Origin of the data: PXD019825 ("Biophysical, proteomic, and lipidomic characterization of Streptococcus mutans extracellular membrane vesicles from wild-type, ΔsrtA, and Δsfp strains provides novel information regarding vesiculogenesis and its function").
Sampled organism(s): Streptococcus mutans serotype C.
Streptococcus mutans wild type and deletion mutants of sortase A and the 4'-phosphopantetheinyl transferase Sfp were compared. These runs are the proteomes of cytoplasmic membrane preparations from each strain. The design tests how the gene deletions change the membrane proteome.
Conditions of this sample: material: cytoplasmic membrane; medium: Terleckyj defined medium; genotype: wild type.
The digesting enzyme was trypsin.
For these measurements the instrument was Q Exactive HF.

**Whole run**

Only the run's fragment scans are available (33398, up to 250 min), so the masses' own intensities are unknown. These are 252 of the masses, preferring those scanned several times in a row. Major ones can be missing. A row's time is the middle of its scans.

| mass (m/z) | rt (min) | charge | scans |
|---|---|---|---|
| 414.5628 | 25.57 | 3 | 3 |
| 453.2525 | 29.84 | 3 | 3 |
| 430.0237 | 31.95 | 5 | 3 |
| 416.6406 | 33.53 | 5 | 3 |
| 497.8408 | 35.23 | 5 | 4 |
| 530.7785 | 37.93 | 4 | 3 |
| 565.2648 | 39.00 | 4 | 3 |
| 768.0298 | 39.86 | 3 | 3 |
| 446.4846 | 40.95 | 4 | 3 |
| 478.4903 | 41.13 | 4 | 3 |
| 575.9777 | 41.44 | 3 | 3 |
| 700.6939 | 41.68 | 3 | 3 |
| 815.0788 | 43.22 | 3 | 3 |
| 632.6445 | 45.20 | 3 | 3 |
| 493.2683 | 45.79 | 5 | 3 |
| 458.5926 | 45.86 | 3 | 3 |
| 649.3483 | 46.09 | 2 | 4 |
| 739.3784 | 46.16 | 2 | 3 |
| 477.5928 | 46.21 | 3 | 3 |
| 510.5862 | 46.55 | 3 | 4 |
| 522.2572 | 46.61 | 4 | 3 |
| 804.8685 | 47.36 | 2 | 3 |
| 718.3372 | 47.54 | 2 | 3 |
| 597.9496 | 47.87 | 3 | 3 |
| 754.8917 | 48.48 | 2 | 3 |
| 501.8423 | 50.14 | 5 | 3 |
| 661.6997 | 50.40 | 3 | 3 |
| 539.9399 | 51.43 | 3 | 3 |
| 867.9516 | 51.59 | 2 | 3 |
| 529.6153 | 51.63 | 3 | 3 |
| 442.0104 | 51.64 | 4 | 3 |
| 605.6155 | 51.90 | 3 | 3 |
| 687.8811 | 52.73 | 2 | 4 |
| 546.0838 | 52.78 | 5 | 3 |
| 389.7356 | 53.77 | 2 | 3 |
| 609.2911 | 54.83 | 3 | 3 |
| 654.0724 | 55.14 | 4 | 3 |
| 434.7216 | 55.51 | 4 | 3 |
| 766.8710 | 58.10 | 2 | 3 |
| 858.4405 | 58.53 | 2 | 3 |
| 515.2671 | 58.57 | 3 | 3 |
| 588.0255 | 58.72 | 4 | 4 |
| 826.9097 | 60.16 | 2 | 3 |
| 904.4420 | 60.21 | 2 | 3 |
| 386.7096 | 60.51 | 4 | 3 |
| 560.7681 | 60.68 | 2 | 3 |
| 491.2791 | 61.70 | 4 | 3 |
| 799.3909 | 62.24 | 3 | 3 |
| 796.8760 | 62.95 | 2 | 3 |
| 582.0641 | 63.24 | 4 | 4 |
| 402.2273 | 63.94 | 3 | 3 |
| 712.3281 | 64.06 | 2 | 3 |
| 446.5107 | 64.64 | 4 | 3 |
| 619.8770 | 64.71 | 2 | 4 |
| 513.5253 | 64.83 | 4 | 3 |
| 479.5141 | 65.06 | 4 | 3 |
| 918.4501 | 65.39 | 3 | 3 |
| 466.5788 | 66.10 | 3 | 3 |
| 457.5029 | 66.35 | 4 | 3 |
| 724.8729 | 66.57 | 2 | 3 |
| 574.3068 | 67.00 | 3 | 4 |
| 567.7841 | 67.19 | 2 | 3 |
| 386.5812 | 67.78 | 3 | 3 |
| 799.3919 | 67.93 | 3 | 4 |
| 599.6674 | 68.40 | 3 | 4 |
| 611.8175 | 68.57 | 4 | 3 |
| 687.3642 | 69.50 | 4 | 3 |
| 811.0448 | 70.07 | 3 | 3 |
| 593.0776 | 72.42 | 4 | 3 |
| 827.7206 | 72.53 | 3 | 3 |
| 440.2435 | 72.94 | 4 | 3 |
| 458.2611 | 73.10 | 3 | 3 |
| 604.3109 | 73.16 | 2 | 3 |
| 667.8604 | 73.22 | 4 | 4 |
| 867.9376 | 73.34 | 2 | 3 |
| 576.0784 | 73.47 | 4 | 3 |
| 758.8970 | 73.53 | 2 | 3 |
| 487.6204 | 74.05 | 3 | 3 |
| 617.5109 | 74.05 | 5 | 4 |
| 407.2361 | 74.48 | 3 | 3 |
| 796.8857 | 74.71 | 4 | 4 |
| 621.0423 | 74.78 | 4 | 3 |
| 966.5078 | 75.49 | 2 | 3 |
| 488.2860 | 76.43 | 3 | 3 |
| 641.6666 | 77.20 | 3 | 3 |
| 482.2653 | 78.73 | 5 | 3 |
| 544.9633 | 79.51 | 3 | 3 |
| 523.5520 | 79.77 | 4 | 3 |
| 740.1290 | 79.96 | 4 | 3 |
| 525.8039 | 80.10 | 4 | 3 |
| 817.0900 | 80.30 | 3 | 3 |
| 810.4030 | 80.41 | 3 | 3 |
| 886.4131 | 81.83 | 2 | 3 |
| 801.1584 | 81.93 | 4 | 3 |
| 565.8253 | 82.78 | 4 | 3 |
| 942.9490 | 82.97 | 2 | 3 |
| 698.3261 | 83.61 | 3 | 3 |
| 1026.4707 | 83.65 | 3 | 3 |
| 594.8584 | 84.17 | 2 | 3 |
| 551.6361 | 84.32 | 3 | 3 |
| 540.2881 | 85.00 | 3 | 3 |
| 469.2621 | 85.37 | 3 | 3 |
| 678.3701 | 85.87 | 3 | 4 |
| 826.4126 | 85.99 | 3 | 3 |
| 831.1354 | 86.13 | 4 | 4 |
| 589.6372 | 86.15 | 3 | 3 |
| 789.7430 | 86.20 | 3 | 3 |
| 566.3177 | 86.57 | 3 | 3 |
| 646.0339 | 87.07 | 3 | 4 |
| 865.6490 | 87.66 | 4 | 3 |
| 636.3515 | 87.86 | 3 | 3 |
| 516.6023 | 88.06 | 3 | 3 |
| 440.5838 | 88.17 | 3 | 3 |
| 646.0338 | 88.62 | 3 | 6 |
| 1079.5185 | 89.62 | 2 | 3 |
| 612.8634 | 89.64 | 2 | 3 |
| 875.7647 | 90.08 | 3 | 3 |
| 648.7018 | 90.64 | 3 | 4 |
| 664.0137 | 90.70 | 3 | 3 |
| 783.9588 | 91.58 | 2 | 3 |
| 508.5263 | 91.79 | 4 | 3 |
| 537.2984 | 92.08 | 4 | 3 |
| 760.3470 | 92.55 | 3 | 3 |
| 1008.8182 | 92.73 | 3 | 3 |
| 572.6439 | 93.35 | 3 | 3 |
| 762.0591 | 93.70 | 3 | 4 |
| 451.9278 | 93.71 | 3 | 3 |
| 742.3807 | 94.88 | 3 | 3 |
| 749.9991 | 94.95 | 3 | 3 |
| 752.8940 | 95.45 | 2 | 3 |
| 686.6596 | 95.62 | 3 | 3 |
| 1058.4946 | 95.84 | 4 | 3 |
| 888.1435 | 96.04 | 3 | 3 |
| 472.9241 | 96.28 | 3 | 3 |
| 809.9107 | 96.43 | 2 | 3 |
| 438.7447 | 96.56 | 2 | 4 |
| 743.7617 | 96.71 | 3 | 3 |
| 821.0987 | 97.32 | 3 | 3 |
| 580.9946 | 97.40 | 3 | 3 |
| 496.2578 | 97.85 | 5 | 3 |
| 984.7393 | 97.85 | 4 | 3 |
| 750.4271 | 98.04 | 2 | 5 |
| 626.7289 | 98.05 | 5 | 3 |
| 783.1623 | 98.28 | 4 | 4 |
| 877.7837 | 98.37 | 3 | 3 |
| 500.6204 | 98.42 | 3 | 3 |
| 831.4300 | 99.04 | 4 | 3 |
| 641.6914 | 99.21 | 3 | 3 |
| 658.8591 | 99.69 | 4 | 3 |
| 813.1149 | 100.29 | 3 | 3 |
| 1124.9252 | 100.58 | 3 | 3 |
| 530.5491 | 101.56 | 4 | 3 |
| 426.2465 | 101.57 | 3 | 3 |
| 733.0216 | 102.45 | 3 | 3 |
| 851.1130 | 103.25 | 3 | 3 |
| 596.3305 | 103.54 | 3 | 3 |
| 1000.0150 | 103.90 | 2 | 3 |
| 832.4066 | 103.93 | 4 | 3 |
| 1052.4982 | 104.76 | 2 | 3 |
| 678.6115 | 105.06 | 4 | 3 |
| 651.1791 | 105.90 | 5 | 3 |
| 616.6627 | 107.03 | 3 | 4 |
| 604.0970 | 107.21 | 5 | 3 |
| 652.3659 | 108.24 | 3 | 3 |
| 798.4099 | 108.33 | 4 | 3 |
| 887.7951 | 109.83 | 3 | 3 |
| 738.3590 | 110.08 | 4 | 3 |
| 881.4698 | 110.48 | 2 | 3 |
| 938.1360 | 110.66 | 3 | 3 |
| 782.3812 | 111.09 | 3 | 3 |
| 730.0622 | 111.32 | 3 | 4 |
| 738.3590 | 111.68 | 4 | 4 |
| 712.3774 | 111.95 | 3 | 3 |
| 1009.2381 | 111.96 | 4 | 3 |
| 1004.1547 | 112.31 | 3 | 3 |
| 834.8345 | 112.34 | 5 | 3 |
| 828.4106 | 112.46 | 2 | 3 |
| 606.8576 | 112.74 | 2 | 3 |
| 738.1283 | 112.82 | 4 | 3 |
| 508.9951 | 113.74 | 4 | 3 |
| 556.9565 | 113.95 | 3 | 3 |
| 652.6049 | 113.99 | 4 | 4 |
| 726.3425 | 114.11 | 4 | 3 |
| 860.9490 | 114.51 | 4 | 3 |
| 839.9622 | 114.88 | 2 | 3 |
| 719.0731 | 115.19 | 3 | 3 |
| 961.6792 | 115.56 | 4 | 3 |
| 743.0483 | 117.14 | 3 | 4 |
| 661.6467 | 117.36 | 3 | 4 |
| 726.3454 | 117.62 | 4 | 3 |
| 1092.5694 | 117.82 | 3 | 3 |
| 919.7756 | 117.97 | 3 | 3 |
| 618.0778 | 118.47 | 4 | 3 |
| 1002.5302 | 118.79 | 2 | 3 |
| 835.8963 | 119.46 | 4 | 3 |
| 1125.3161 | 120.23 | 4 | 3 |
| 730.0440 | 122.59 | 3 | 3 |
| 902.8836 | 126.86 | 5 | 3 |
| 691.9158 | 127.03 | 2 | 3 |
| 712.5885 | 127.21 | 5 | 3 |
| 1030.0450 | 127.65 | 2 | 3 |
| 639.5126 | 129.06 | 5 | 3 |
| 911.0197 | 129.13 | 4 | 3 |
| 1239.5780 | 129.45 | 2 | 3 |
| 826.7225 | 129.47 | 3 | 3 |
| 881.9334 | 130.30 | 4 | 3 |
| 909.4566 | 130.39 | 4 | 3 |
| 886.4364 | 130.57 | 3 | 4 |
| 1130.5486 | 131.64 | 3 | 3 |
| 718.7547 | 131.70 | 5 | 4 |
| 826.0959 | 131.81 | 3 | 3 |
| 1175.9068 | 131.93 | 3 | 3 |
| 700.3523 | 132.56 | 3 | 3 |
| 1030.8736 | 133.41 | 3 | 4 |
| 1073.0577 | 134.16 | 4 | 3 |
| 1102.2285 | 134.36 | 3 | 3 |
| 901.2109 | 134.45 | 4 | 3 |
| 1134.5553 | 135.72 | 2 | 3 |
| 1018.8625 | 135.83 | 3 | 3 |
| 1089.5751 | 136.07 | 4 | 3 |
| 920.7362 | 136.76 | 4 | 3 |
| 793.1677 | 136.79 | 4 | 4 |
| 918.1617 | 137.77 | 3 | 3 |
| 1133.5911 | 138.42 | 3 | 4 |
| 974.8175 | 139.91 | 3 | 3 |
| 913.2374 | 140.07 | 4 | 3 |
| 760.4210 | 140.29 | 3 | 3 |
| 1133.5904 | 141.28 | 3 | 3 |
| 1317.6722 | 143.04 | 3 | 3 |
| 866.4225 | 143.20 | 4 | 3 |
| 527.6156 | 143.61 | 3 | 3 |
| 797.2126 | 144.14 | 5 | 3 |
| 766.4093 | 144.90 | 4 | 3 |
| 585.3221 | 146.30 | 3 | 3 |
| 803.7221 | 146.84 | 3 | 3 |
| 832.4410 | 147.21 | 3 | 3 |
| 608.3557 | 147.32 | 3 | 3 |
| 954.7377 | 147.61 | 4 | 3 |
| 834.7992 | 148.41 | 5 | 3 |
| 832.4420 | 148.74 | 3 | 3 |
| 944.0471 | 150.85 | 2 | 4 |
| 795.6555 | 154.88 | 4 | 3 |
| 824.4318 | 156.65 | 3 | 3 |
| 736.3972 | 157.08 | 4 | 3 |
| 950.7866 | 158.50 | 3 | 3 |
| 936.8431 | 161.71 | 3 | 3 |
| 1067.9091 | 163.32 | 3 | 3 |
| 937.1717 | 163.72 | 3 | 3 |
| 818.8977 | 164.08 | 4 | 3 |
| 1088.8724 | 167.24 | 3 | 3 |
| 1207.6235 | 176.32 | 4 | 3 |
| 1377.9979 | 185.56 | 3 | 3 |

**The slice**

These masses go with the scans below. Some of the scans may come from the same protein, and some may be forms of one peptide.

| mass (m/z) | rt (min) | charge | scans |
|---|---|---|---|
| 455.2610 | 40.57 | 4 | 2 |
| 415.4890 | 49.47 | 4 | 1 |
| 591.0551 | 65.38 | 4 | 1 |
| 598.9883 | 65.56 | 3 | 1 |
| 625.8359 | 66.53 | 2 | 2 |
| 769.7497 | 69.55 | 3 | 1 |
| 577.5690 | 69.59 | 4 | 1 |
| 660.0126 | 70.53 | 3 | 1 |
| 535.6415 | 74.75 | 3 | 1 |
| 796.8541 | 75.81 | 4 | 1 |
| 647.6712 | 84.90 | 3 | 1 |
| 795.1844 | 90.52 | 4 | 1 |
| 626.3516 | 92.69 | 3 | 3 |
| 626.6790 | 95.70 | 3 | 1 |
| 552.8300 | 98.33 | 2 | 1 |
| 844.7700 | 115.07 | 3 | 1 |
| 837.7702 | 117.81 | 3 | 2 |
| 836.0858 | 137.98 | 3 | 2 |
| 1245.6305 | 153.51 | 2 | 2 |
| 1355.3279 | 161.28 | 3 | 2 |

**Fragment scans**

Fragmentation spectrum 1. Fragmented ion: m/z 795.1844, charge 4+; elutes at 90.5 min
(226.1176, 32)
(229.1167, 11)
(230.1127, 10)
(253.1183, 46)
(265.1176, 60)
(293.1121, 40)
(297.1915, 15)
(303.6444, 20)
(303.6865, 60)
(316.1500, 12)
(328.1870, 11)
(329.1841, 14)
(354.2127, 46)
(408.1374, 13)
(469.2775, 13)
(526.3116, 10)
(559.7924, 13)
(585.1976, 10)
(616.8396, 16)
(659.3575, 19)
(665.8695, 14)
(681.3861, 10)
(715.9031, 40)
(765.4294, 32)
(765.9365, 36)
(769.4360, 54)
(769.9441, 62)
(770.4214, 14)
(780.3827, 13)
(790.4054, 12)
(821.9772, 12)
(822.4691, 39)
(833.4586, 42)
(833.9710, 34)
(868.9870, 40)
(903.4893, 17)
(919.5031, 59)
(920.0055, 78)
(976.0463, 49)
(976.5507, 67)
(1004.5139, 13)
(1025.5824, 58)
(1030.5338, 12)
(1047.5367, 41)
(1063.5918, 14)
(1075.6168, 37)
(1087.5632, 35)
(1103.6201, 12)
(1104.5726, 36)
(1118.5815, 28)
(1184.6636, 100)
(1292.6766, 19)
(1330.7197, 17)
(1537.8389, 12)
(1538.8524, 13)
Identified fragments:
y2 253.1183
b3 297.1915
b8-H2O++ 354.2127
b5 469.2775
b13++ 659.3575
b14++ 715.9031
b15++ 765.4294
b15++ isotope 765.9365
y7 780.3827
b16++ 821.9772
y10-NH3 1030.5338
y10 1047.5367
y11-NH3 1087.5632
y11 1104.5726
Candidates:
#1 AKPATAKGTYITNLVLTTTQGPGIKVDANSF (90%)
From: Large ribosomal subunit protein uL1 (rplA, Q8DSY0)

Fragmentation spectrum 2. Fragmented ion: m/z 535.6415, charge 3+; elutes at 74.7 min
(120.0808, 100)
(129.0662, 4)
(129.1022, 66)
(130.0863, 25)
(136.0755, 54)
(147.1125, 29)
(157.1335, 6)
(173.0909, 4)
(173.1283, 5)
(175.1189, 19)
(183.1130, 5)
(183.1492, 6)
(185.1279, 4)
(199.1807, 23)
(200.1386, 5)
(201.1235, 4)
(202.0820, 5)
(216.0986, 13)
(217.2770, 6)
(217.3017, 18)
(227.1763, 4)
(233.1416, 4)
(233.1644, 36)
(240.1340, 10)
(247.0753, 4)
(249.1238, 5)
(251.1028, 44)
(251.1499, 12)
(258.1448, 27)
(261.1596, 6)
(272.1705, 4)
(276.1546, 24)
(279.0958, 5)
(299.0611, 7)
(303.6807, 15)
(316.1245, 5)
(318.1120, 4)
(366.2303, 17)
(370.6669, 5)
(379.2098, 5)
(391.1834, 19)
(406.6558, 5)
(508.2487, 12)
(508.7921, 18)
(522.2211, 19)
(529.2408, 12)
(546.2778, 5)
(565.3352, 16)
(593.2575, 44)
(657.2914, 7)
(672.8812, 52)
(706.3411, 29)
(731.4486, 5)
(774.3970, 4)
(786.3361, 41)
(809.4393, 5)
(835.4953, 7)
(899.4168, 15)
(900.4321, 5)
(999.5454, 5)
Identified fragments:
immonium F 120.0808
y1 175.1189
a2 233.1644
b2 261.1596
y6++ 366.2303
y9++ 508.7921
y10++ 565.3352
y12++ 672.8812
y6 731.4486
y9-NH3 999.5454
Candidates:
#1 FLSQLGIDSLTVRR (90%)
From: ATP-binding protein (SMU_683, Q8DV33)

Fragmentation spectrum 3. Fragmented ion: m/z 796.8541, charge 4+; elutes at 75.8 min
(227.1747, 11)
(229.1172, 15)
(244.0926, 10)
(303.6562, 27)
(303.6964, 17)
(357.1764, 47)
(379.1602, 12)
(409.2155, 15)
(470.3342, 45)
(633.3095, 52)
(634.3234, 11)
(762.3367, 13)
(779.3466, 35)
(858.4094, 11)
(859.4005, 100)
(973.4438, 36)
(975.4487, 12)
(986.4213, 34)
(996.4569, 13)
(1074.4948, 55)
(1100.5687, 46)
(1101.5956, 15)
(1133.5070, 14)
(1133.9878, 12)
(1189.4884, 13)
Identified fragments:
b2 229.1172
internal-DQ 244.0926
b3 357.1764
y3 409.2155
y5 633.3095
y14++ 858.4094
y7 859.4005
y8 973.4438
y16++ 996.4569
y9 1074.4948
y18++ 1133.5070
y19-NH3++ 1189.4884
Candidates:
#1 IDQFN[Deamidated]GLENC[Carbamidomethyl]FEYHNQVTNPESHFSR as its M+1 isotope (55%)
#2 IDQFNGLEN[Deamidated]C[Carbamidomethyl]FEYHNQVTNPESHFSR as its M+1 isotope (20%)
#3 IDQFNGLENC[Carbamidomethyl]FEYHNQVTNPESHFSR as its M+2 isotope (15%)
From: ATP-binding protein (SMU_683, Q8DV33)

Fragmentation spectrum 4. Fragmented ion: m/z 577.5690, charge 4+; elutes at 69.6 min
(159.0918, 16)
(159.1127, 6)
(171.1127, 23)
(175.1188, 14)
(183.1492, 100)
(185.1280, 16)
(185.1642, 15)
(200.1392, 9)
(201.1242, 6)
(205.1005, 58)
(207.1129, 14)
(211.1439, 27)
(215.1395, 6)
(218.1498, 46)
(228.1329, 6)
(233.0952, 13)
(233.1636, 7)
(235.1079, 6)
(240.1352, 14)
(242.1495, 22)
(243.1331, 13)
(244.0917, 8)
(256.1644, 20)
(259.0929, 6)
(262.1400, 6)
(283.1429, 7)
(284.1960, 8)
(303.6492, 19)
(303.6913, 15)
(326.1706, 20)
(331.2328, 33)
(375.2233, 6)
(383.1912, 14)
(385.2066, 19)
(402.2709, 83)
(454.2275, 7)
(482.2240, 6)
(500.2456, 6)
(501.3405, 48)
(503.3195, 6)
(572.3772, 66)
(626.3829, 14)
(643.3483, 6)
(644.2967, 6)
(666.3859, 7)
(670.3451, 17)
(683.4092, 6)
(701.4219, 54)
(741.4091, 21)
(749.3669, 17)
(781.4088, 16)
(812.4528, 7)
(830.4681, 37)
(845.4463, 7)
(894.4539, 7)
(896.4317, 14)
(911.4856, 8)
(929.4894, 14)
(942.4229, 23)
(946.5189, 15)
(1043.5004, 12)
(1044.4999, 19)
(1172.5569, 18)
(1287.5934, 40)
Identified fragments:
y2-H2O 200.1392
y2-NH3 201.1242
y2 218.1498
internal-AVA 242.1495
b3 256.1644
internal-VAL 284.1960
y3 331.2328
b4 385.2066
y4 402.2709
y5 501.3405
y6 572.3772
b6 626.3829
y7-H2O 683.4092
y7 701.4219
b7 741.4091
y8-H2O 812.4528
y8 830.4681
b9-H2O 911.4856
b9 929.4894
Candidates:
#1 AALEKIDSTKAYSVEEAVALAK (99%)
From: Large ribosomal subunit protein uL1 (rplA, Q8DSY0)
Further peaks fit a co-eluting peptide: TMPIDGAFDDYKIDK [z=3] - b2 233.0952, y2 262.1400, y3 375.2233, y4 503.3195, y6 781.4088, y7 896.4317, y8 1043.5004

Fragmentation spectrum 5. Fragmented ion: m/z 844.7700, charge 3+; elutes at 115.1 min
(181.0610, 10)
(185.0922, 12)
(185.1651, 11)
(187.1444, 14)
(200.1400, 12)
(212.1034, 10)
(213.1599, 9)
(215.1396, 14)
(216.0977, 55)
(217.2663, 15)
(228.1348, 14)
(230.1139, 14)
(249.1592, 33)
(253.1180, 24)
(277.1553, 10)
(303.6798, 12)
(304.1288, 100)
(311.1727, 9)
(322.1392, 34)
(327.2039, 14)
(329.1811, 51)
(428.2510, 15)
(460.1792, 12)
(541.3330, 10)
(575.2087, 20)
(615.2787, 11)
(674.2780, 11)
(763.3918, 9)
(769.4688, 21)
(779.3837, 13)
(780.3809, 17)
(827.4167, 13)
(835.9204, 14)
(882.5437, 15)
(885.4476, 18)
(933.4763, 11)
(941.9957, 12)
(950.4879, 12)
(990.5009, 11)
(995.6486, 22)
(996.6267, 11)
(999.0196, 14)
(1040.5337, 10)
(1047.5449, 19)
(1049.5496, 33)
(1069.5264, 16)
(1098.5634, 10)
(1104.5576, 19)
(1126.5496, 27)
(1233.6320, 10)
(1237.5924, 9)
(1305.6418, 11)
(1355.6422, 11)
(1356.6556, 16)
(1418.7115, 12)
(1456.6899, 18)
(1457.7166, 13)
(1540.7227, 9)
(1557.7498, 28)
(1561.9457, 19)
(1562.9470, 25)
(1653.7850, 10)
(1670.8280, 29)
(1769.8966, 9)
Identified fragments:
internal-LV-CO 185.1651
internal-IT-CO 187.1444
internal-NL-CO 200.1400
internal-GPG 212.1034
internal-LV 213.1599
internal-IT 215.1396
internal-TN 216.0977
internal-NL 228.1348
internal-TQ 230.1139
internal-YI-CO 249.1592
y2 253.1180
internal-YI 277.1553
b3-H2O 304.1288
internal-ITN-H2O 311.1727
b3 322.1392
internal-NLV 327.2039
internal-ITN 329.1811
internal-TNLV 428.2510
y5 575.2087
y6 674.2780
b7 763.3918
y15++ 779.3837
y16-NH3++ 827.4167
y16++ 835.9204
y17++ 885.4476
y18-NH3++ 933.4763
y18++ 941.9957
y19-NH3++ 990.5009
y19++ 999.0196
y20-H2O++ 1040.5337
y20++ 1049.5496
y10 1069.5264
y11 1126.5496
y12-NH3 1237.5924
y13 1355.6422
y13 isotope 1356.6556
y14 1456.6899
y15-NH3 1540.7227
y15 1557.7498
y16-NH3 1653.7850
y16 1670.8280
y17 1769.8966
Candidates:
#1 GTYITNLVLTTTQGPGIKVDANSF with a sodium ion in place of a proton (+21.982 Da) (unlocalised) (90%)
From: Large ribosomal subunit protein uL1 (rplA, Q8DSY0)

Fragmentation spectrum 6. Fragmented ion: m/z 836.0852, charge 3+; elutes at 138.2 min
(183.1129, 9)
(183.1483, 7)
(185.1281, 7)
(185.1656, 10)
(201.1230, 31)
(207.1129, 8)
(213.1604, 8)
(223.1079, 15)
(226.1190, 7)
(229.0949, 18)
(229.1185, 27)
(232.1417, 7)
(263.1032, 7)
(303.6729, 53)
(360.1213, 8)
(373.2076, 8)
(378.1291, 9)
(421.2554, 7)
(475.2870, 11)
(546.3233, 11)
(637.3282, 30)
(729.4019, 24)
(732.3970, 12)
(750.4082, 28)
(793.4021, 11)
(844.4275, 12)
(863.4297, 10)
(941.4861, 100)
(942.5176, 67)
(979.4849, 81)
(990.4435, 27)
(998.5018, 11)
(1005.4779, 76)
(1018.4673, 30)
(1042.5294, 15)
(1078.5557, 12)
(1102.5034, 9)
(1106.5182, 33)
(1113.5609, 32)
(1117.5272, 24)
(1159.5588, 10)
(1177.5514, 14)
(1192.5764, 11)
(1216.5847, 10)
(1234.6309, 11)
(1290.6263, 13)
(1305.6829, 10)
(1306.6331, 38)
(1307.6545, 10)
Identified fragments:
y2 232.1417
internal-DFD 378.1291
y12-NH3++ 637.3282
y7-CH4SO 729.4019
y7 793.4021
y8-CH4SO 844.4275
y9-CH4SO 941.4861
y9 1005.4779
b9 1018.4673
y10-CH4SO 1042.5294
y10 1106.5182
y11-CH4SO 1113.5609
b10 1117.5272
y11-H2O 1159.5588
y11 1177.5514
b11 1216.5847
y12 1290.6263
Candidates:
#1 INGGWLDFDVVIATPDMM[Oxidation]AIVGR (50%)
#2 INGGWLDFDVVIATPDM[Oxidation]MAIVGR (40%)
From: Large ribosomal subunit protein uL1 (rplA, Q8DSY0)

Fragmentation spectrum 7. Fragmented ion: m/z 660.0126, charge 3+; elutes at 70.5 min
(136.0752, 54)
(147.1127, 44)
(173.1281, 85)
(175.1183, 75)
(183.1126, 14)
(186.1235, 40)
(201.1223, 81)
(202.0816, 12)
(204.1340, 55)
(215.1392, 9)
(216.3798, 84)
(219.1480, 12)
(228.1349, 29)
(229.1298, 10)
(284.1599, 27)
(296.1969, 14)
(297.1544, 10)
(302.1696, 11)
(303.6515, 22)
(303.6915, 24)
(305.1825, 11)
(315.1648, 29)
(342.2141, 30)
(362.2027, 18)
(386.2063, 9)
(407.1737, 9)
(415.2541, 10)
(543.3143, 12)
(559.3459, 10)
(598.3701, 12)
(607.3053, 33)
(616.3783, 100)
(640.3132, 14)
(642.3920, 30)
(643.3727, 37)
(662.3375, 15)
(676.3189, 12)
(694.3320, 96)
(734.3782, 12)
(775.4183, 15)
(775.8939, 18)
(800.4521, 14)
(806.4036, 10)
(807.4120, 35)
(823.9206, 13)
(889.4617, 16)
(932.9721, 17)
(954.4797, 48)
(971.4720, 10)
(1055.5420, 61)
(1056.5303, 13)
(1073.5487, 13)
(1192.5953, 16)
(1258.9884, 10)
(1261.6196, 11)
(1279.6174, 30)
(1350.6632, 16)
Identified fragments:
y1 147.1127
a2 173.1281
b2-H2O 183.1126
y2-H2O 186.1235
b2 201.1223
internal-NS 202.0816
y2 204.1340
internal-LN 228.1349
b3-H2O 296.1969
internal-SLN-H2O 297.1544
y3 305.1825
internal-SLN 315.1648
y4 362.2027
y7 607.3053
y13++ 640.3132
y8-H2O 676.3189
y8 694.3320
y16++ 775.8939
y9 807.4120
y17-H2O++ 823.9206
y18++ 889.4617
y19++ 932.9721
y10 954.4797
y11 1055.5420
y12 1192.5953
y13-H2O 1261.6196
y13 1279.6174
y14 1350.6632
Candidates:
#1 ISLNSLASHTFISGSTGTGK (99%)
From: ATP-binding protein (SMU_683, Q8DV33)

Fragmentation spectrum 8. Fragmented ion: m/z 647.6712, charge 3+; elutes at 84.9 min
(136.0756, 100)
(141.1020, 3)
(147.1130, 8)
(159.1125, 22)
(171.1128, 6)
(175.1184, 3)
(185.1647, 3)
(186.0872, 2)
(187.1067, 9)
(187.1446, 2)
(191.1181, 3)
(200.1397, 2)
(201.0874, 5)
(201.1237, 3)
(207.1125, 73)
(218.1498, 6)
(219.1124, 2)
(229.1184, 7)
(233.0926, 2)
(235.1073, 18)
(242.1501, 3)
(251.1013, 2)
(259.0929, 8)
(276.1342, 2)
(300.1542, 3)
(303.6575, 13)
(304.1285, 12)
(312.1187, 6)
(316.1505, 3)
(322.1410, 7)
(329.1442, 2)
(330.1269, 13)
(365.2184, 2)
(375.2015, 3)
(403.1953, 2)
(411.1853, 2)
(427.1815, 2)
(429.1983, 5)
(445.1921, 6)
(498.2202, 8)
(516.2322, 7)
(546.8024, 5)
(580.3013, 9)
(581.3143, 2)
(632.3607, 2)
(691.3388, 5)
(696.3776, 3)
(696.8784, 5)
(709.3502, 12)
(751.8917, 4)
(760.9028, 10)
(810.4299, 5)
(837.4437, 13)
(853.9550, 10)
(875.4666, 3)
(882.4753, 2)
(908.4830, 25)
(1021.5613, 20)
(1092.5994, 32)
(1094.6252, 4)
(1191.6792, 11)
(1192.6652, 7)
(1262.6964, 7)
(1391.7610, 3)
Identified fragments:
immonium Y 136.0756
y1 147.1130
internal-SV-CO 159.1125
internal-AV 171.1128
internal-SV 187.1067
internal-FA-CO 191.1181
y2-H2O 200.1397
internal-EA 201.0874
y2-NH3 201.1237
a2 207.1125
y2 218.1498
internal-FA 219.1124
internal-VE 229.1184
internal-YS-H2O 233.0926
b2 235.1073
internal-AVA 242.1501
internal-YS 251.1013
internal-EE 259.0929
internal-EAV 300.1542
b3-H2O 304.1285
internal-EEA-H2O 312.1187
internal-SVE 316.1505
b3 322.1410
internal-EEA 330.1269
y3 365.2184
b4-H2O 403.1953
internal-VEEA 429.1983
internal-SVEE 445.1921
y10++ 546.8024
y5 580.3013
y6-H2O 691.3388
y13++ 696.3776
y6 709.3502
y14-H2O++ 751.8917
y14++ 760.9028
y15++ 810.4299
y7 837.4437
y16++ 853.9550
y8 908.4830
y9 1021.5613
y10 1092.5994
y11 1191.6792
y12 1262.6964
y13 1391.7610
Candidates:
#1 AYSVEEAVALAKETNFAK (99%)
From: Large ribosomal subunit protein uL1 (rplA, Q8DSY0)

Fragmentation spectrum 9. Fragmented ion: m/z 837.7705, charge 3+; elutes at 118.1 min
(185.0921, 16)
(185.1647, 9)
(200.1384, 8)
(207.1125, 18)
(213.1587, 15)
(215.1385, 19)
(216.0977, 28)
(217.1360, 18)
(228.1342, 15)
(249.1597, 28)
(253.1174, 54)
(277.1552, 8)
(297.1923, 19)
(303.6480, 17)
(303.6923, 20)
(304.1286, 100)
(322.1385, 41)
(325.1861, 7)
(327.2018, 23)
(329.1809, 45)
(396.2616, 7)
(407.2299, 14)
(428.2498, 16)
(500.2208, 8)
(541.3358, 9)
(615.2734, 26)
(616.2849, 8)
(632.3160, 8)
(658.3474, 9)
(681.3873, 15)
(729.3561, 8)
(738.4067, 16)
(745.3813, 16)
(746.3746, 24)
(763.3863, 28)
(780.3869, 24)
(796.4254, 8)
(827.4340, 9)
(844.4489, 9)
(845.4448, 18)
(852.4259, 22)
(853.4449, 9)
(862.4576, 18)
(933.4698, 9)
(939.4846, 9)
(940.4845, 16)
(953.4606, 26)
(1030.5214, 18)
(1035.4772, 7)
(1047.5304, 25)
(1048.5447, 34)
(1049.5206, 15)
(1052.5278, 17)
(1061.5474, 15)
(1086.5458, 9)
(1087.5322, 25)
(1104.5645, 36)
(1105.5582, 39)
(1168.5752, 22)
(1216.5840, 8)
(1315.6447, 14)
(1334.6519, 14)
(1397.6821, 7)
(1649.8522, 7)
Against scan 5, the neutral mass is about 21.00 Da lighter. Recurring here: that scan's b3 and y2. Moved by the same mass: scan 5's y13 to 1334.6519.
Identified fragments:
internal-LV-CO 185.1647
internal-NL-CO 200.1384
internal-LV 213.1587
internal-IT 215.1385
internal-TN 216.0977
internal-NL 228.1342
internal-YI-CO 249.1597
y2 253.1174
internal-YI 277.1552
b3-H2O 304.1286
b3 322.1385
internal-GPGI 325.1861
internal-NLV 327.2018
internal-ITN 329.1809
internal-PGIK 396.2616
internal-TNLV 428.2498
b7-H2O 745.3813
b7-NH3 746.3746
y7 780.3869
b8-H2O 844.4489
b8-NH3 845.4448
b8 862.4576
y9-NH3 933.4698
y10-NH3 1030.5214
y11-H2O 1086.5458
y11-NH3 1087.5322
y11 1104.5645
y11 isotope 1105.5582
y12-NH3 1216.5840
y13 1334.6519
Candidates:
#1 GTYITNLVLTTTQ[Deamidated]GPGIKVDANSF (70%)
#2 GTYITNLVLTTTQGPGIKVDAN[Deamidated]SF (5%)
From: Large ribosomal subunit protein uL1 (rplA, Q8DSY0), if the peptide is right

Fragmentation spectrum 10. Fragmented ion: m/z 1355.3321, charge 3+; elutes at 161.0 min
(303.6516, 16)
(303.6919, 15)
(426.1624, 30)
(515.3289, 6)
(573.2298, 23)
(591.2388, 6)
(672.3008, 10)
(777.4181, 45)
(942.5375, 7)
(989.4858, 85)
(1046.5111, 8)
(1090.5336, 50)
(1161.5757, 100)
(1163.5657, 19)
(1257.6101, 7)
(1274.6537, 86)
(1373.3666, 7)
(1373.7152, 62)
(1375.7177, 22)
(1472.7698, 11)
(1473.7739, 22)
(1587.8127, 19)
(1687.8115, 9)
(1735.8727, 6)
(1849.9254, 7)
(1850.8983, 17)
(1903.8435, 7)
Identified fragments:
b5-H2O 426.1624
y5 515.3289
b6-H2O 573.2298
b6 591.2388
b7-H2O 672.3008
y7 777.4181
y9 989.4858
y10 1090.5336
y11 1161.5757
y12-NH3 1257.6101
y12 1274.6537
y13 1373.7152
y14 1472.7698
y15 1587.8127
b16 1687.8115
y17 1849.9254
Candidates:
#1 EAGADFVGEDDLVQKINGGWLDFDVVIATPDMMAIVGR (90%)
From: Large ribosomal subunit protein uL1 (rplA, Q8DSY0)

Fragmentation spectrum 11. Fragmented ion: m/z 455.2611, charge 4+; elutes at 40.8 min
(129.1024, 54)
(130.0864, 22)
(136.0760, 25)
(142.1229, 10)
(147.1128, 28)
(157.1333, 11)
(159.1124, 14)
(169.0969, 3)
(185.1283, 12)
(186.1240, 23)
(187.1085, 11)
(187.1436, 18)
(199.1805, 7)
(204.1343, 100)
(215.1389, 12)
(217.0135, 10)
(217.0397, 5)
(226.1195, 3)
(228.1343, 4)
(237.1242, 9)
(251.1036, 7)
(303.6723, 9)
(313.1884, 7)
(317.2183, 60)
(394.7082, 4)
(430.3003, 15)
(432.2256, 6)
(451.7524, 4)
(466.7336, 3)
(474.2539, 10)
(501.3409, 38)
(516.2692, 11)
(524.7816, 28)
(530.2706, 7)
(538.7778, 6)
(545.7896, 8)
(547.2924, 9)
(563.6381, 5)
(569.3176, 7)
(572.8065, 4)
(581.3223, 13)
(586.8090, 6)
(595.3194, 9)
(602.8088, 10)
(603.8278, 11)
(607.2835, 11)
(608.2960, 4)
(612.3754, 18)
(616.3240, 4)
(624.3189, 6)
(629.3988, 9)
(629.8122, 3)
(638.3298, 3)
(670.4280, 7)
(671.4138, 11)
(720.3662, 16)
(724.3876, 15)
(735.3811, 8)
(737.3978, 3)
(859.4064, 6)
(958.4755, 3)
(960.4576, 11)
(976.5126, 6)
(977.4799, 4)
Identified fragments:
y1-H2O 129.1024
y1-NH3 130.0864
immonium Y 136.0760
y1 147.1128
internal-AI-CO 157.1333
y3++ 159.1124
internal-AI 185.1283
y2-H2O 186.1240
y2-NH3 187.1085
a2 187.1436
y2 204.1343
b2 215.1389
internal-VQ 228.1343
internal-QAI 313.1884
y3 317.2183
y4 430.3003
y5 501.3409
b10++ 545.7896
b11-NH3++ 586.8090
b11++ 595.3194
y6-NH3 612.3754
y6 629.3988
b6 720.3662
b9 976.5126
Candidates:
#1 ITYRADKAGNVQAIIGK (99%)
From: a variant or close relative of Large ribosomal subunit protein uL1 (rplA, Q8DSY0)

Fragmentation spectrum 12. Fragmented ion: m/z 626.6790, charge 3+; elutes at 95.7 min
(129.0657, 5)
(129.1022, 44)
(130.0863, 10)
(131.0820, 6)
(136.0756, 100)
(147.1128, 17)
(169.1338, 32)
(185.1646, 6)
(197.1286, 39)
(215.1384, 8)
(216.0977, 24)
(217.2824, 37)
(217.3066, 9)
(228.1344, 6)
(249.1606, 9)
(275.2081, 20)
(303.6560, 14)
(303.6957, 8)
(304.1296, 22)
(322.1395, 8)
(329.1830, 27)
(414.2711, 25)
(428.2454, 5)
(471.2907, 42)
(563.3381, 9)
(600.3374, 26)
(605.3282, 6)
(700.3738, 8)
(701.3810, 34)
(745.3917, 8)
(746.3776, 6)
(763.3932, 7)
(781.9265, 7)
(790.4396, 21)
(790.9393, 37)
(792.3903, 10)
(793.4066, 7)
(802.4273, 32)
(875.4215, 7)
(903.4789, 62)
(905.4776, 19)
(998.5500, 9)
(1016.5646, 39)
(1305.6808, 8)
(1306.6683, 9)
Compared with scan 5, this peptide measures about 654.27 Da lighter. The peaks in common include scan 5's b3 and b7. Shifted by that mass: scan 5's y13 to 701.3810 (y7 here), y14 to 802.4273 (y8 here), y15 to 903.4789 (y9 here), y16 to 1016.5646 (y10 here).
Identified fragments:
y1-H2O 129.1022
y1-NH3 130.0863
a2 131.0820
immonium Y 136.0756
y1 147.1128
internal-IT-H2O 197.1286
internal-IT 215.1384
internal-TN 216.0977
internal-NL 228.1344
b3-H2O 304.1296
b3 322.1395
internal-ITN 329.1830
y4 414.2711
y5 471.2907
y6 600.3374
y7 701.3810
b7-H2O 745.3917
b7-NH3 746.3776
b7 763.3932
y8 802.4273
y9 903.4789
y10-H2O 998.5500
y10 1016.5646
Candidates:
#1 GTYITNLVLTTTQ[Deamidated]GPGIK (99%)
From: Large ribosomal subunit protein uL1 (rplA, Q8DSY0)

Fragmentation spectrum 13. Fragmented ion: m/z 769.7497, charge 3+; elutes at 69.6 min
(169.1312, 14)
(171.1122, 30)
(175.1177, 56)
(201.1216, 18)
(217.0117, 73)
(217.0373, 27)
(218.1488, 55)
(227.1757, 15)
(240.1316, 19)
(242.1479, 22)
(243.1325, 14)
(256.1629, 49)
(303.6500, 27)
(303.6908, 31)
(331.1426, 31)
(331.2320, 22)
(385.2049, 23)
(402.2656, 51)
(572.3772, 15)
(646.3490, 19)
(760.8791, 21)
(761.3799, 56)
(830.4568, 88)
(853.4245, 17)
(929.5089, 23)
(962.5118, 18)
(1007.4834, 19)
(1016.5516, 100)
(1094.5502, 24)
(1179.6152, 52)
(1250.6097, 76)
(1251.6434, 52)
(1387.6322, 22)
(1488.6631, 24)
Same neutral mass as scan 4, in a different charge state and at about the same time. Recurring here: scan 4's b3, b4, b9, y2, y3, y4, y6 and y8.
Identified fragments:
internal-AV 171.1122
y2-NH3 201.1216
y2 218.1488
internal-AVA 242.1479
internal-LE 243.1325
b3 256.1629
y3 331.2320
b4 385.2049
y4 402.2656
y6 572.3772
b12++ 646.3490
y8 830.4568
b9 929.5089
y10 1016.5516
y11 1179.6152
Candidates:
#1 AALEKIDSTKAYSVEEAVALAK (90%)
From: Large ribosomal subunit protein uL1 (rplA, Q8DSY0)

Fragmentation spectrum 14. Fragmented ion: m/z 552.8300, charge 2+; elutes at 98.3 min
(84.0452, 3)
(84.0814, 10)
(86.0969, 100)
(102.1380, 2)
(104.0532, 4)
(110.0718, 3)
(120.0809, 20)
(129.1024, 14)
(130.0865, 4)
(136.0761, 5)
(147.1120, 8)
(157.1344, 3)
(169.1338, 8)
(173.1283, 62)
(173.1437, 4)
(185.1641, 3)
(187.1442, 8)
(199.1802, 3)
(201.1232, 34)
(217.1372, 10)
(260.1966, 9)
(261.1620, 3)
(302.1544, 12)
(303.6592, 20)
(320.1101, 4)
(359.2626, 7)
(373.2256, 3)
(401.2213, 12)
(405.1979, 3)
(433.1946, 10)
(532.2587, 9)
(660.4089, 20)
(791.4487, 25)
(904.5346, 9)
Identified fragments:
immonium K-NH3 84.0814
immonium L/I 86.0969
immonium M 104.0532
y1-H2O 129.1024
y1-NH3 130.0865
y1 147.1120
a2 173.1283
b2 201.1232
y2 260.1966
internal-IMG 302.1544
internal-MGM 320.1101
y3 359.2626
internal-GMLV 401.2213
internal-IMGM 433.1946
y6 660.4089
y7 791.4487
y8 904.5346
Candidates:
#1 SLIMGMLVLK (99%)
From: ATP-binding protein (SMU_683, Q8DV33)

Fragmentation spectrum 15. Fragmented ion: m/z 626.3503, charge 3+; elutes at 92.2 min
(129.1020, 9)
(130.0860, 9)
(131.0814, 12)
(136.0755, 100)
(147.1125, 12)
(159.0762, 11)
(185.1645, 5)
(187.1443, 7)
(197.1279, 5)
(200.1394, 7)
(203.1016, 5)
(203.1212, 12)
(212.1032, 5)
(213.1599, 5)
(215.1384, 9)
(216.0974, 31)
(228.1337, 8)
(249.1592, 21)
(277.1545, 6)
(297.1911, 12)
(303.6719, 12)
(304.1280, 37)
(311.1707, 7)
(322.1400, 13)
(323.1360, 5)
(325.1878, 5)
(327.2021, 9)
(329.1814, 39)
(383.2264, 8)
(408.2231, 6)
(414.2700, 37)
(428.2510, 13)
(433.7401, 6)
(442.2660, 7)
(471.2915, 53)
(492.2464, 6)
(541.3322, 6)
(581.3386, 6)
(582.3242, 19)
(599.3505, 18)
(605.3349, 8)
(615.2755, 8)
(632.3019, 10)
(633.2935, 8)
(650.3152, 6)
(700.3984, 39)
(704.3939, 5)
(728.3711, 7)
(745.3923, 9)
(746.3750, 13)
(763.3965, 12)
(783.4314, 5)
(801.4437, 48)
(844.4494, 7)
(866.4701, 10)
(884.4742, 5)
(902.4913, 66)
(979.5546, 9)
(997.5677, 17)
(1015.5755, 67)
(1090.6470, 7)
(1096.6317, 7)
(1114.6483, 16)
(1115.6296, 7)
Compared with scan 12, the neutral mass is about 0.99 Da lighter. Recurring here: scan 12's b3, b7, y1, y4 and y5. Moved by the same mass: that scan's y6 to 599.3505, y7 to 700.3984, y8 to 801.4437, y9 to 902.4913, y10 to 1015.5755.
Identified fragments:
y1-H2O 129.1020
y1-NH3 130.0860
a2 131.0814
immonium Y 136.0755
y1 147.1125
b2 159.0762
internal-LV-CO 185.1645
internal-IT-CO 187.1443
internal-IT-H2O 197.1279
internal-NL-CO 200.1394
internal-TT 203.1016
internal-GPG 212.1032
internal-LV 213.1599
internal-IT 215.1384
internal-TN 216.0974
internal-NL 228.1337
internal-YI-CO 249.1592
internal-YI 277.1545
b3-H2O 304.1280
internal-ITN-H2O 311.1707
b3 322.1400
internal-GPGI 325.1878
internal-NLV 327.2021
internal-ITN 329.1814
y4 414.2700
internal-TNLV 428.2510
internal-ITNL 442.2660
y5 471.2915
internal-YITN 492.2464
y6-NH3 582.3242
y6 599.3505
b6-H2O 632.3019
b6 650.3152
y7 700.3984
b7-H2O 745.3923
b7-NH3 746.3750
b7 763.3965
y8-H2O 783.4314
y8 801.4437
b8-H2O 844.4494
y9-H2O 884.4742
y9 902.4913
y10-H2O 997.5677
y10 1015.5755
y11-H2O 1096.6317
y11 1114.6483
Candidates:
#1 GTYITNLVLTTTQGPGIK (99%)
From: Large ribosomal subunit protein uL1 (rplA, Q8DSY0)

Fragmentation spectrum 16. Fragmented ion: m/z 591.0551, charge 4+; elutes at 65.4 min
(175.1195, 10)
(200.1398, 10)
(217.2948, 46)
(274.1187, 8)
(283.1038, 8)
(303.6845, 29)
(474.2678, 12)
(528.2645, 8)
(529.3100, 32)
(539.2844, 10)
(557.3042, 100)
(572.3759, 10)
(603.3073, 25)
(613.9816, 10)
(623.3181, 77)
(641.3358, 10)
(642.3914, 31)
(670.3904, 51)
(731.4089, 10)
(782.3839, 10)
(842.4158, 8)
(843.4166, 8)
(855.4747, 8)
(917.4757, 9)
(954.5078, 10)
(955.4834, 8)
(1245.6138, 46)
Identified fragments:
y1 175.1195
internal-SW 274.1187
y4 474.2678
a5 529.3100
b5-H2O 539.2844
b5 557.3042
y5 603.3073
y11++ 623.3181
a6 642.3914
b6 670.3904
y6 731.4089
y14++ 782.3839
b8 855.4747
y7 917.4757
y11 1245.6138
Candidates:
#1 RLESAIQGNFPGSSWKEEIGR (99%)
From: ATP-binding protein (SMU_683, Q8DV33)

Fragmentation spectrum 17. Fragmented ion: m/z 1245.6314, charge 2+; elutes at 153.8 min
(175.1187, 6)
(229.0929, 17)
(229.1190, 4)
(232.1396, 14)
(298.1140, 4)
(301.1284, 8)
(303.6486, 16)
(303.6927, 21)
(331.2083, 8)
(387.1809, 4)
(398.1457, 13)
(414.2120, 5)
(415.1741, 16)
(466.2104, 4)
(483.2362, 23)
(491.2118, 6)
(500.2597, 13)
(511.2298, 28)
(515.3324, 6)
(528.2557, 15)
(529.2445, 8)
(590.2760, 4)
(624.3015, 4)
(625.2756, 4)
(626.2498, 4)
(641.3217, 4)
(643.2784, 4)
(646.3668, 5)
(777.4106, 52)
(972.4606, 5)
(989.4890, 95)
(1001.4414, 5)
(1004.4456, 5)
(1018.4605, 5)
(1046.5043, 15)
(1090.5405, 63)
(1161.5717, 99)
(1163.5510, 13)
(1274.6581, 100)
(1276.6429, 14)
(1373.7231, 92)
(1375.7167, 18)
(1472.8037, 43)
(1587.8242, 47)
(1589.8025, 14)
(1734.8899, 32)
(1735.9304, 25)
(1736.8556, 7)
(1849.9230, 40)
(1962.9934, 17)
Compared with scan 10, the neutral mass is about 1573.73 Da lighter. The peaks in common include scan 10's y7, y9, y10, y11, y12, y13, y15 and y17.
Identified fragments:
y1 175.1187
internal-NGG 229.0929
internal-LD 229.1190
y2 232.1396
internal-GGW 301.1284
y3 331.2083
internal-GGWL 414.2120
internal-NGGW 415.1741
internal-LDFD 491.2118
a5 500.2597
b5-NH3 511.2298
y5 515.3324
b5 528.2557
y6 646.3668
y7 777.4106
y9-NH3 972.4606
y9 989.4890
b9-NH3 1001.4414
b9 1018.4605
y10 1090.5405
y11 1161.5717
y12 1274.6581
y13 1373.7231
y14 1472.8037
y15 1587.8242
y16 1734.8899
y17 1849.9230
y18 1962.9934
Candidates:
#1 INGGWLDFDVVIATPDMMAIVGR (99%)
From: Large ribosomal subunit protein uL1 (rplA, Q8DSY0)

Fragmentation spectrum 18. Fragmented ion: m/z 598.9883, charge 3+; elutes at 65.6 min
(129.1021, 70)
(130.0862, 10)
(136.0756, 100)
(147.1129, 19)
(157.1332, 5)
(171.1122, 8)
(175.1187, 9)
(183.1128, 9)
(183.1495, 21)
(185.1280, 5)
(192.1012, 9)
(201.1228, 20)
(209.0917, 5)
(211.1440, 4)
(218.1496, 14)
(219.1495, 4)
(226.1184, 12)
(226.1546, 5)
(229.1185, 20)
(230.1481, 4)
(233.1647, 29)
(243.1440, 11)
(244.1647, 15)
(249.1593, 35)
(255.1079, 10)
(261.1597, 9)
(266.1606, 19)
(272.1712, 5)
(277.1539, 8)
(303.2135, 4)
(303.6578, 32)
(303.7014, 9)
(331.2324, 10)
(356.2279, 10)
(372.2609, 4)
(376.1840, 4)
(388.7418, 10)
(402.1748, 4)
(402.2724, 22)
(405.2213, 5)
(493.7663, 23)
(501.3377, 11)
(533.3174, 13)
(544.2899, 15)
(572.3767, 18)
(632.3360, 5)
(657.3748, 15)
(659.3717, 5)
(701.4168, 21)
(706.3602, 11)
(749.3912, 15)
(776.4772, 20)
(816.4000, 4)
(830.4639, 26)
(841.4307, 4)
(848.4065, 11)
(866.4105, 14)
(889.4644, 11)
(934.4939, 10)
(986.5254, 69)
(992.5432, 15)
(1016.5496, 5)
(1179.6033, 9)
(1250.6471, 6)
Compared with scan 13, this peptide measures about 512.28 Da lighter. Recurring here: that scan's y2, y3, y4, y6, y8, y10 and y11.
Identified fragments:
y1-H2O 129.1021
y1-NH3 130.0862
immonium Y 136.0756
y1 147.1129
a2 201.1228
y2 218.1496
b2 229.1185
y3 331.2324
y4 402.2724
y5 501.3377
y6 572.3767
y7 701.4168
b16-NH3++ 816.4000
y8 830.4639
y16++ 841.4307
b8-H2O 848.4065
b8 866.4105
y10 1016.5496
y11 1179.6033
y12 1250.6471
Candidates:
#1 IDSTKAYSVEEAVALAK (99%)
From: Large ribosomal subunit protein uL1 (rplA, Q8DSY0)
Further peaks fit a co-eluting peptide: NKIMGIYTTDKEQIVFIDTPGIHKPK [z=5] - b2 243.1440, y2 244.1647, b3 356.2279, y3 372.2609, b5 544.2899, b6 657.3748, y7 776.4772, y9 992.5432

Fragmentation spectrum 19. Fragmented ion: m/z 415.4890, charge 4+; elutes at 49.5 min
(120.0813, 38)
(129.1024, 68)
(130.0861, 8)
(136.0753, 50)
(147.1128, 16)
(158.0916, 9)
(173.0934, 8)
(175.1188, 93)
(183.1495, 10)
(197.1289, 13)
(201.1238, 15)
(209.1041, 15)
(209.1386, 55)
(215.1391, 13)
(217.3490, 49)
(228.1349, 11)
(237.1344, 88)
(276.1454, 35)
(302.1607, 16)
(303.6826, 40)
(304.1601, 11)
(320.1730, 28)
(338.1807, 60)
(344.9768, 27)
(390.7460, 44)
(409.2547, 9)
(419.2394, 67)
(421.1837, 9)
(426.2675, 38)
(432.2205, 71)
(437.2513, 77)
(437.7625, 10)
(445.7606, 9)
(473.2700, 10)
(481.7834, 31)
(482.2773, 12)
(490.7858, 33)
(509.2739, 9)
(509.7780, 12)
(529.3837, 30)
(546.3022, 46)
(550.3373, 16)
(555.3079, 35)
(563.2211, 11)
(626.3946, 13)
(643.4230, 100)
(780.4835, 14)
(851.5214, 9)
Identified fragments:
y1-NH3 158.0916
y1 175.1188
internal-VT 201.1238
internal-AH 209.1041
a2 209.1386
internal-NI 228.1349
b2 237.1344
b3-H2O 320.1730
b3 338.1807
y6++ 390.7460
a4 409.2547
b4-H2O 419.2394
y7++ 426.2675
b4 437.2513
y8-H2O++ 481.7834
y8-NH3++ 482.2773
y8++ 490.7858
y4 529.3837
y9-H2O++ 546.3022
b5 550.3373
y9++ 555.3079
y5-NH3 626.3946
y5 643.4230
y6 780.4835
y7 851.5214
Candidates:
#1 HVTVLEEAHNILKR (99%)
From: ATP-binding protein (SMU_683, Q8DV33)

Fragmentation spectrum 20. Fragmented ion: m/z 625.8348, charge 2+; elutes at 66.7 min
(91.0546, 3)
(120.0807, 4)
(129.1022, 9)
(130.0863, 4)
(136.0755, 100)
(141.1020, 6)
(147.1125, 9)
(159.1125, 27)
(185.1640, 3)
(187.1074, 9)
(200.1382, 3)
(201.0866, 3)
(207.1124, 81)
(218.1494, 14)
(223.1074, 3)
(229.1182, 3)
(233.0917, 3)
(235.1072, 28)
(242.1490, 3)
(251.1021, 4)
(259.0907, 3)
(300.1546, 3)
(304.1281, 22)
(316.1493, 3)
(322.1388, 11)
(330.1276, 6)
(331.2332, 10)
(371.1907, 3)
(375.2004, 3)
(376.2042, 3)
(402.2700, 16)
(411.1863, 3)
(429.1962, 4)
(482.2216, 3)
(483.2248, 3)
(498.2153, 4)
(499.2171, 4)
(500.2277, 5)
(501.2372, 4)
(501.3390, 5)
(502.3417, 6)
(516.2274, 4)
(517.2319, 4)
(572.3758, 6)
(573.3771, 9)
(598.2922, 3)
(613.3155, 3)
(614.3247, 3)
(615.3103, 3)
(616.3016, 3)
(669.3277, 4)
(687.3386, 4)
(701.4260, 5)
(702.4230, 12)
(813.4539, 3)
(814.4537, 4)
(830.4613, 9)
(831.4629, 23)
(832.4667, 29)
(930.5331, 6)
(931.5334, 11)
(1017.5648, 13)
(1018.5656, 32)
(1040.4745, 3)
Against scan 18, the neutral mass is about 544.29 Da lighter. Recurring here: that scan's y1, y2, y3, y4, y5, y6 and y8.
Identified fragments:
y1-H2O 129.1022
y1-NH3 130.0863
immonium Y 136.0755
y1 147.1125
internal-SV-CO 159.1125
internal-SV 187.1074
y2-H2O 200.1382
internal-EA 201.0866
a2 207.1124
y2 218.1494
internal-YS-CO 223.1074
internal-VE 229.1182
internal-YS-H2O 233.0917
b2 235.1072
internal-AVA 242.1490
internal-YS 251.1021
internal-EE 259.0907
internal-EAV 300.1546
b3-H2O 304.1281
internal-SVE 316.1493
b3 322.1388
internal-EEA 330.1276
y3 331.2332
internal-EAVA 371.1907
y4 402.2700
internal-VEEA 429.1962
y5 501.3390
y6 572.3758
y8 830.4613
Candidates:
#1 AYSVEEAVALAK (99%)
From: Large ribosomal subunit protein uL1 (rplA, Q8DSY0)

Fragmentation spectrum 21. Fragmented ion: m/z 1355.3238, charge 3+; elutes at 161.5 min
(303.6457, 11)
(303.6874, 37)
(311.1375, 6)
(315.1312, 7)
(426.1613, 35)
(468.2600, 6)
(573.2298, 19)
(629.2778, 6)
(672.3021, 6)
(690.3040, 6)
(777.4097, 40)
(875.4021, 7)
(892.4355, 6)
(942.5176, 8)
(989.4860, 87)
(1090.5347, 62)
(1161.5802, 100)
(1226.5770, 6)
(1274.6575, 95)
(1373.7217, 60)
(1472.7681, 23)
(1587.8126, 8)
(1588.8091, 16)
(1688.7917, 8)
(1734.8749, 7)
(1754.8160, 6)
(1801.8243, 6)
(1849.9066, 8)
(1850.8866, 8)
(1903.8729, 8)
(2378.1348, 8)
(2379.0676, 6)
Same precursor as scan 10. Recurring here: that scan's y9, y10, y11, y12, y13, y14, y15 and y17.
Identified fragments:
b4-H2O 311.1375
internal-AGAD 315.1312
b5-H2O 426.1613
b6-H2O 573.2298
b7-H2O 672.3021
b7 690.3040
y7 777.4097
y8-NH3 875.4021
y8 892.4355
y9 989.4860
y10 1090.5347
y11 1161.5802
y12 1274.6575
y13 1373.7217
y14 1472.7681
y15 1587.8126
y16 1734.8749
b17 1801.8243
y17 1849.9066
Candidates:
#1 EAGADFVGEDDLVQKINGGWLDFDVVIATPDMMAIVGR (90%)
From: Large ribosomal subunit protein uL1 (rplA, Q8DSY0)

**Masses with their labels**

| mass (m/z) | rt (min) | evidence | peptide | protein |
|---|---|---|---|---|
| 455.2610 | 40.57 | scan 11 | ITYRADKAGNVQAIIGK | a variant or close relative of rplA |
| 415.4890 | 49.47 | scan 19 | HVTVLEEAHNILKR | ATP-binding protein (Q8DV33) |
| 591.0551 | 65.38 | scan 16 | RLESAIQGNFPGSSWKEEIGR | ATP-binding protein (Q8DV33) |
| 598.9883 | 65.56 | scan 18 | IDSTKAYSVEEAVALAK | rplA |
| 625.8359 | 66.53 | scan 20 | AYSVEEAVALAK | rplA |
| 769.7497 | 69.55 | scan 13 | AALEKIDSTKAYSVEEAVALAK | rplA |
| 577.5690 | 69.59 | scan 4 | AALEKIDSTKAYSVEEAVALAK | rplA |
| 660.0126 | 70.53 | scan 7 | ISLNSLASHTFISGSTGTGK | ATP-binding protein (Q8DV33) |
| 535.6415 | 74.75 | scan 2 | FLSQLGIDSLTVRR | ATP-binding protein (Q8DV33) |
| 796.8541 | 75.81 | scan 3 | IDQFN[Deamidated]GLENC[Carbamidomethyl]FEYHNQVTNPESHFSR as its M+1 isotope (uncertain) | ATP-binding protein (Q8DV33) |
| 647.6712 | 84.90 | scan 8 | AYSVEEAVALAKETNFAK | rplA |
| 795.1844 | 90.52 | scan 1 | AKPATAKGTYITNLVLTTTQGPGIKVDANSF | rplA |
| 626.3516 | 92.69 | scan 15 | GTYITNLVLTTTQGPGIK | rplA |
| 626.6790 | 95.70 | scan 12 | GTYITNLVLTTTQ[Deamidated]GPGIK | rplA |
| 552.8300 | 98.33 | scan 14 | SLIMGMLVLK | ATP-binding protein (Q8DV33) |
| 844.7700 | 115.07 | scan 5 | GTYITNLVLTTTQGPGIKVDANSF with a sodium ion in place of a proton (+21.982 Da); the site is not settled | rplA |
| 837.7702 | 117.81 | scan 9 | GTYITNLVLTTTQ[Deamidated]GPGIKVDANSF (uncertain) | rplA, if the peptide is right |
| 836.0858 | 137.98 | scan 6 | INGGWLDFDVVIATPDMM[Oxidation]AIVGR (site uncertain) | rplA |
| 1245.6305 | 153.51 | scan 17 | INGGWLDFDVVIATPDMMAIVGR | rplA |
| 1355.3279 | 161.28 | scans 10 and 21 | EAGADFVGEDDLVQKINGGWLDFDVVIATPDMMAIVGR | rplA |

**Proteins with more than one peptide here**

- Scans 1, 4, 5, 6, 8, 10, 11, 12, 13, 15, 17, 18, 20 and 21: 10 peptides of Large ribosomal subunit protein uL1 (rplA, Q8DSY0) or of its close relatives. Scan 9 may belong here too.
- Scans 2, 3, 7, 14, 16 and 19: 6 peptides of ATP-binding protein (SMU_683, Q8DV33). These scans cover residues 166-186, 624-643, 834-843, 861-874, 980-1005 and 1030-1043 of its 1137 residues.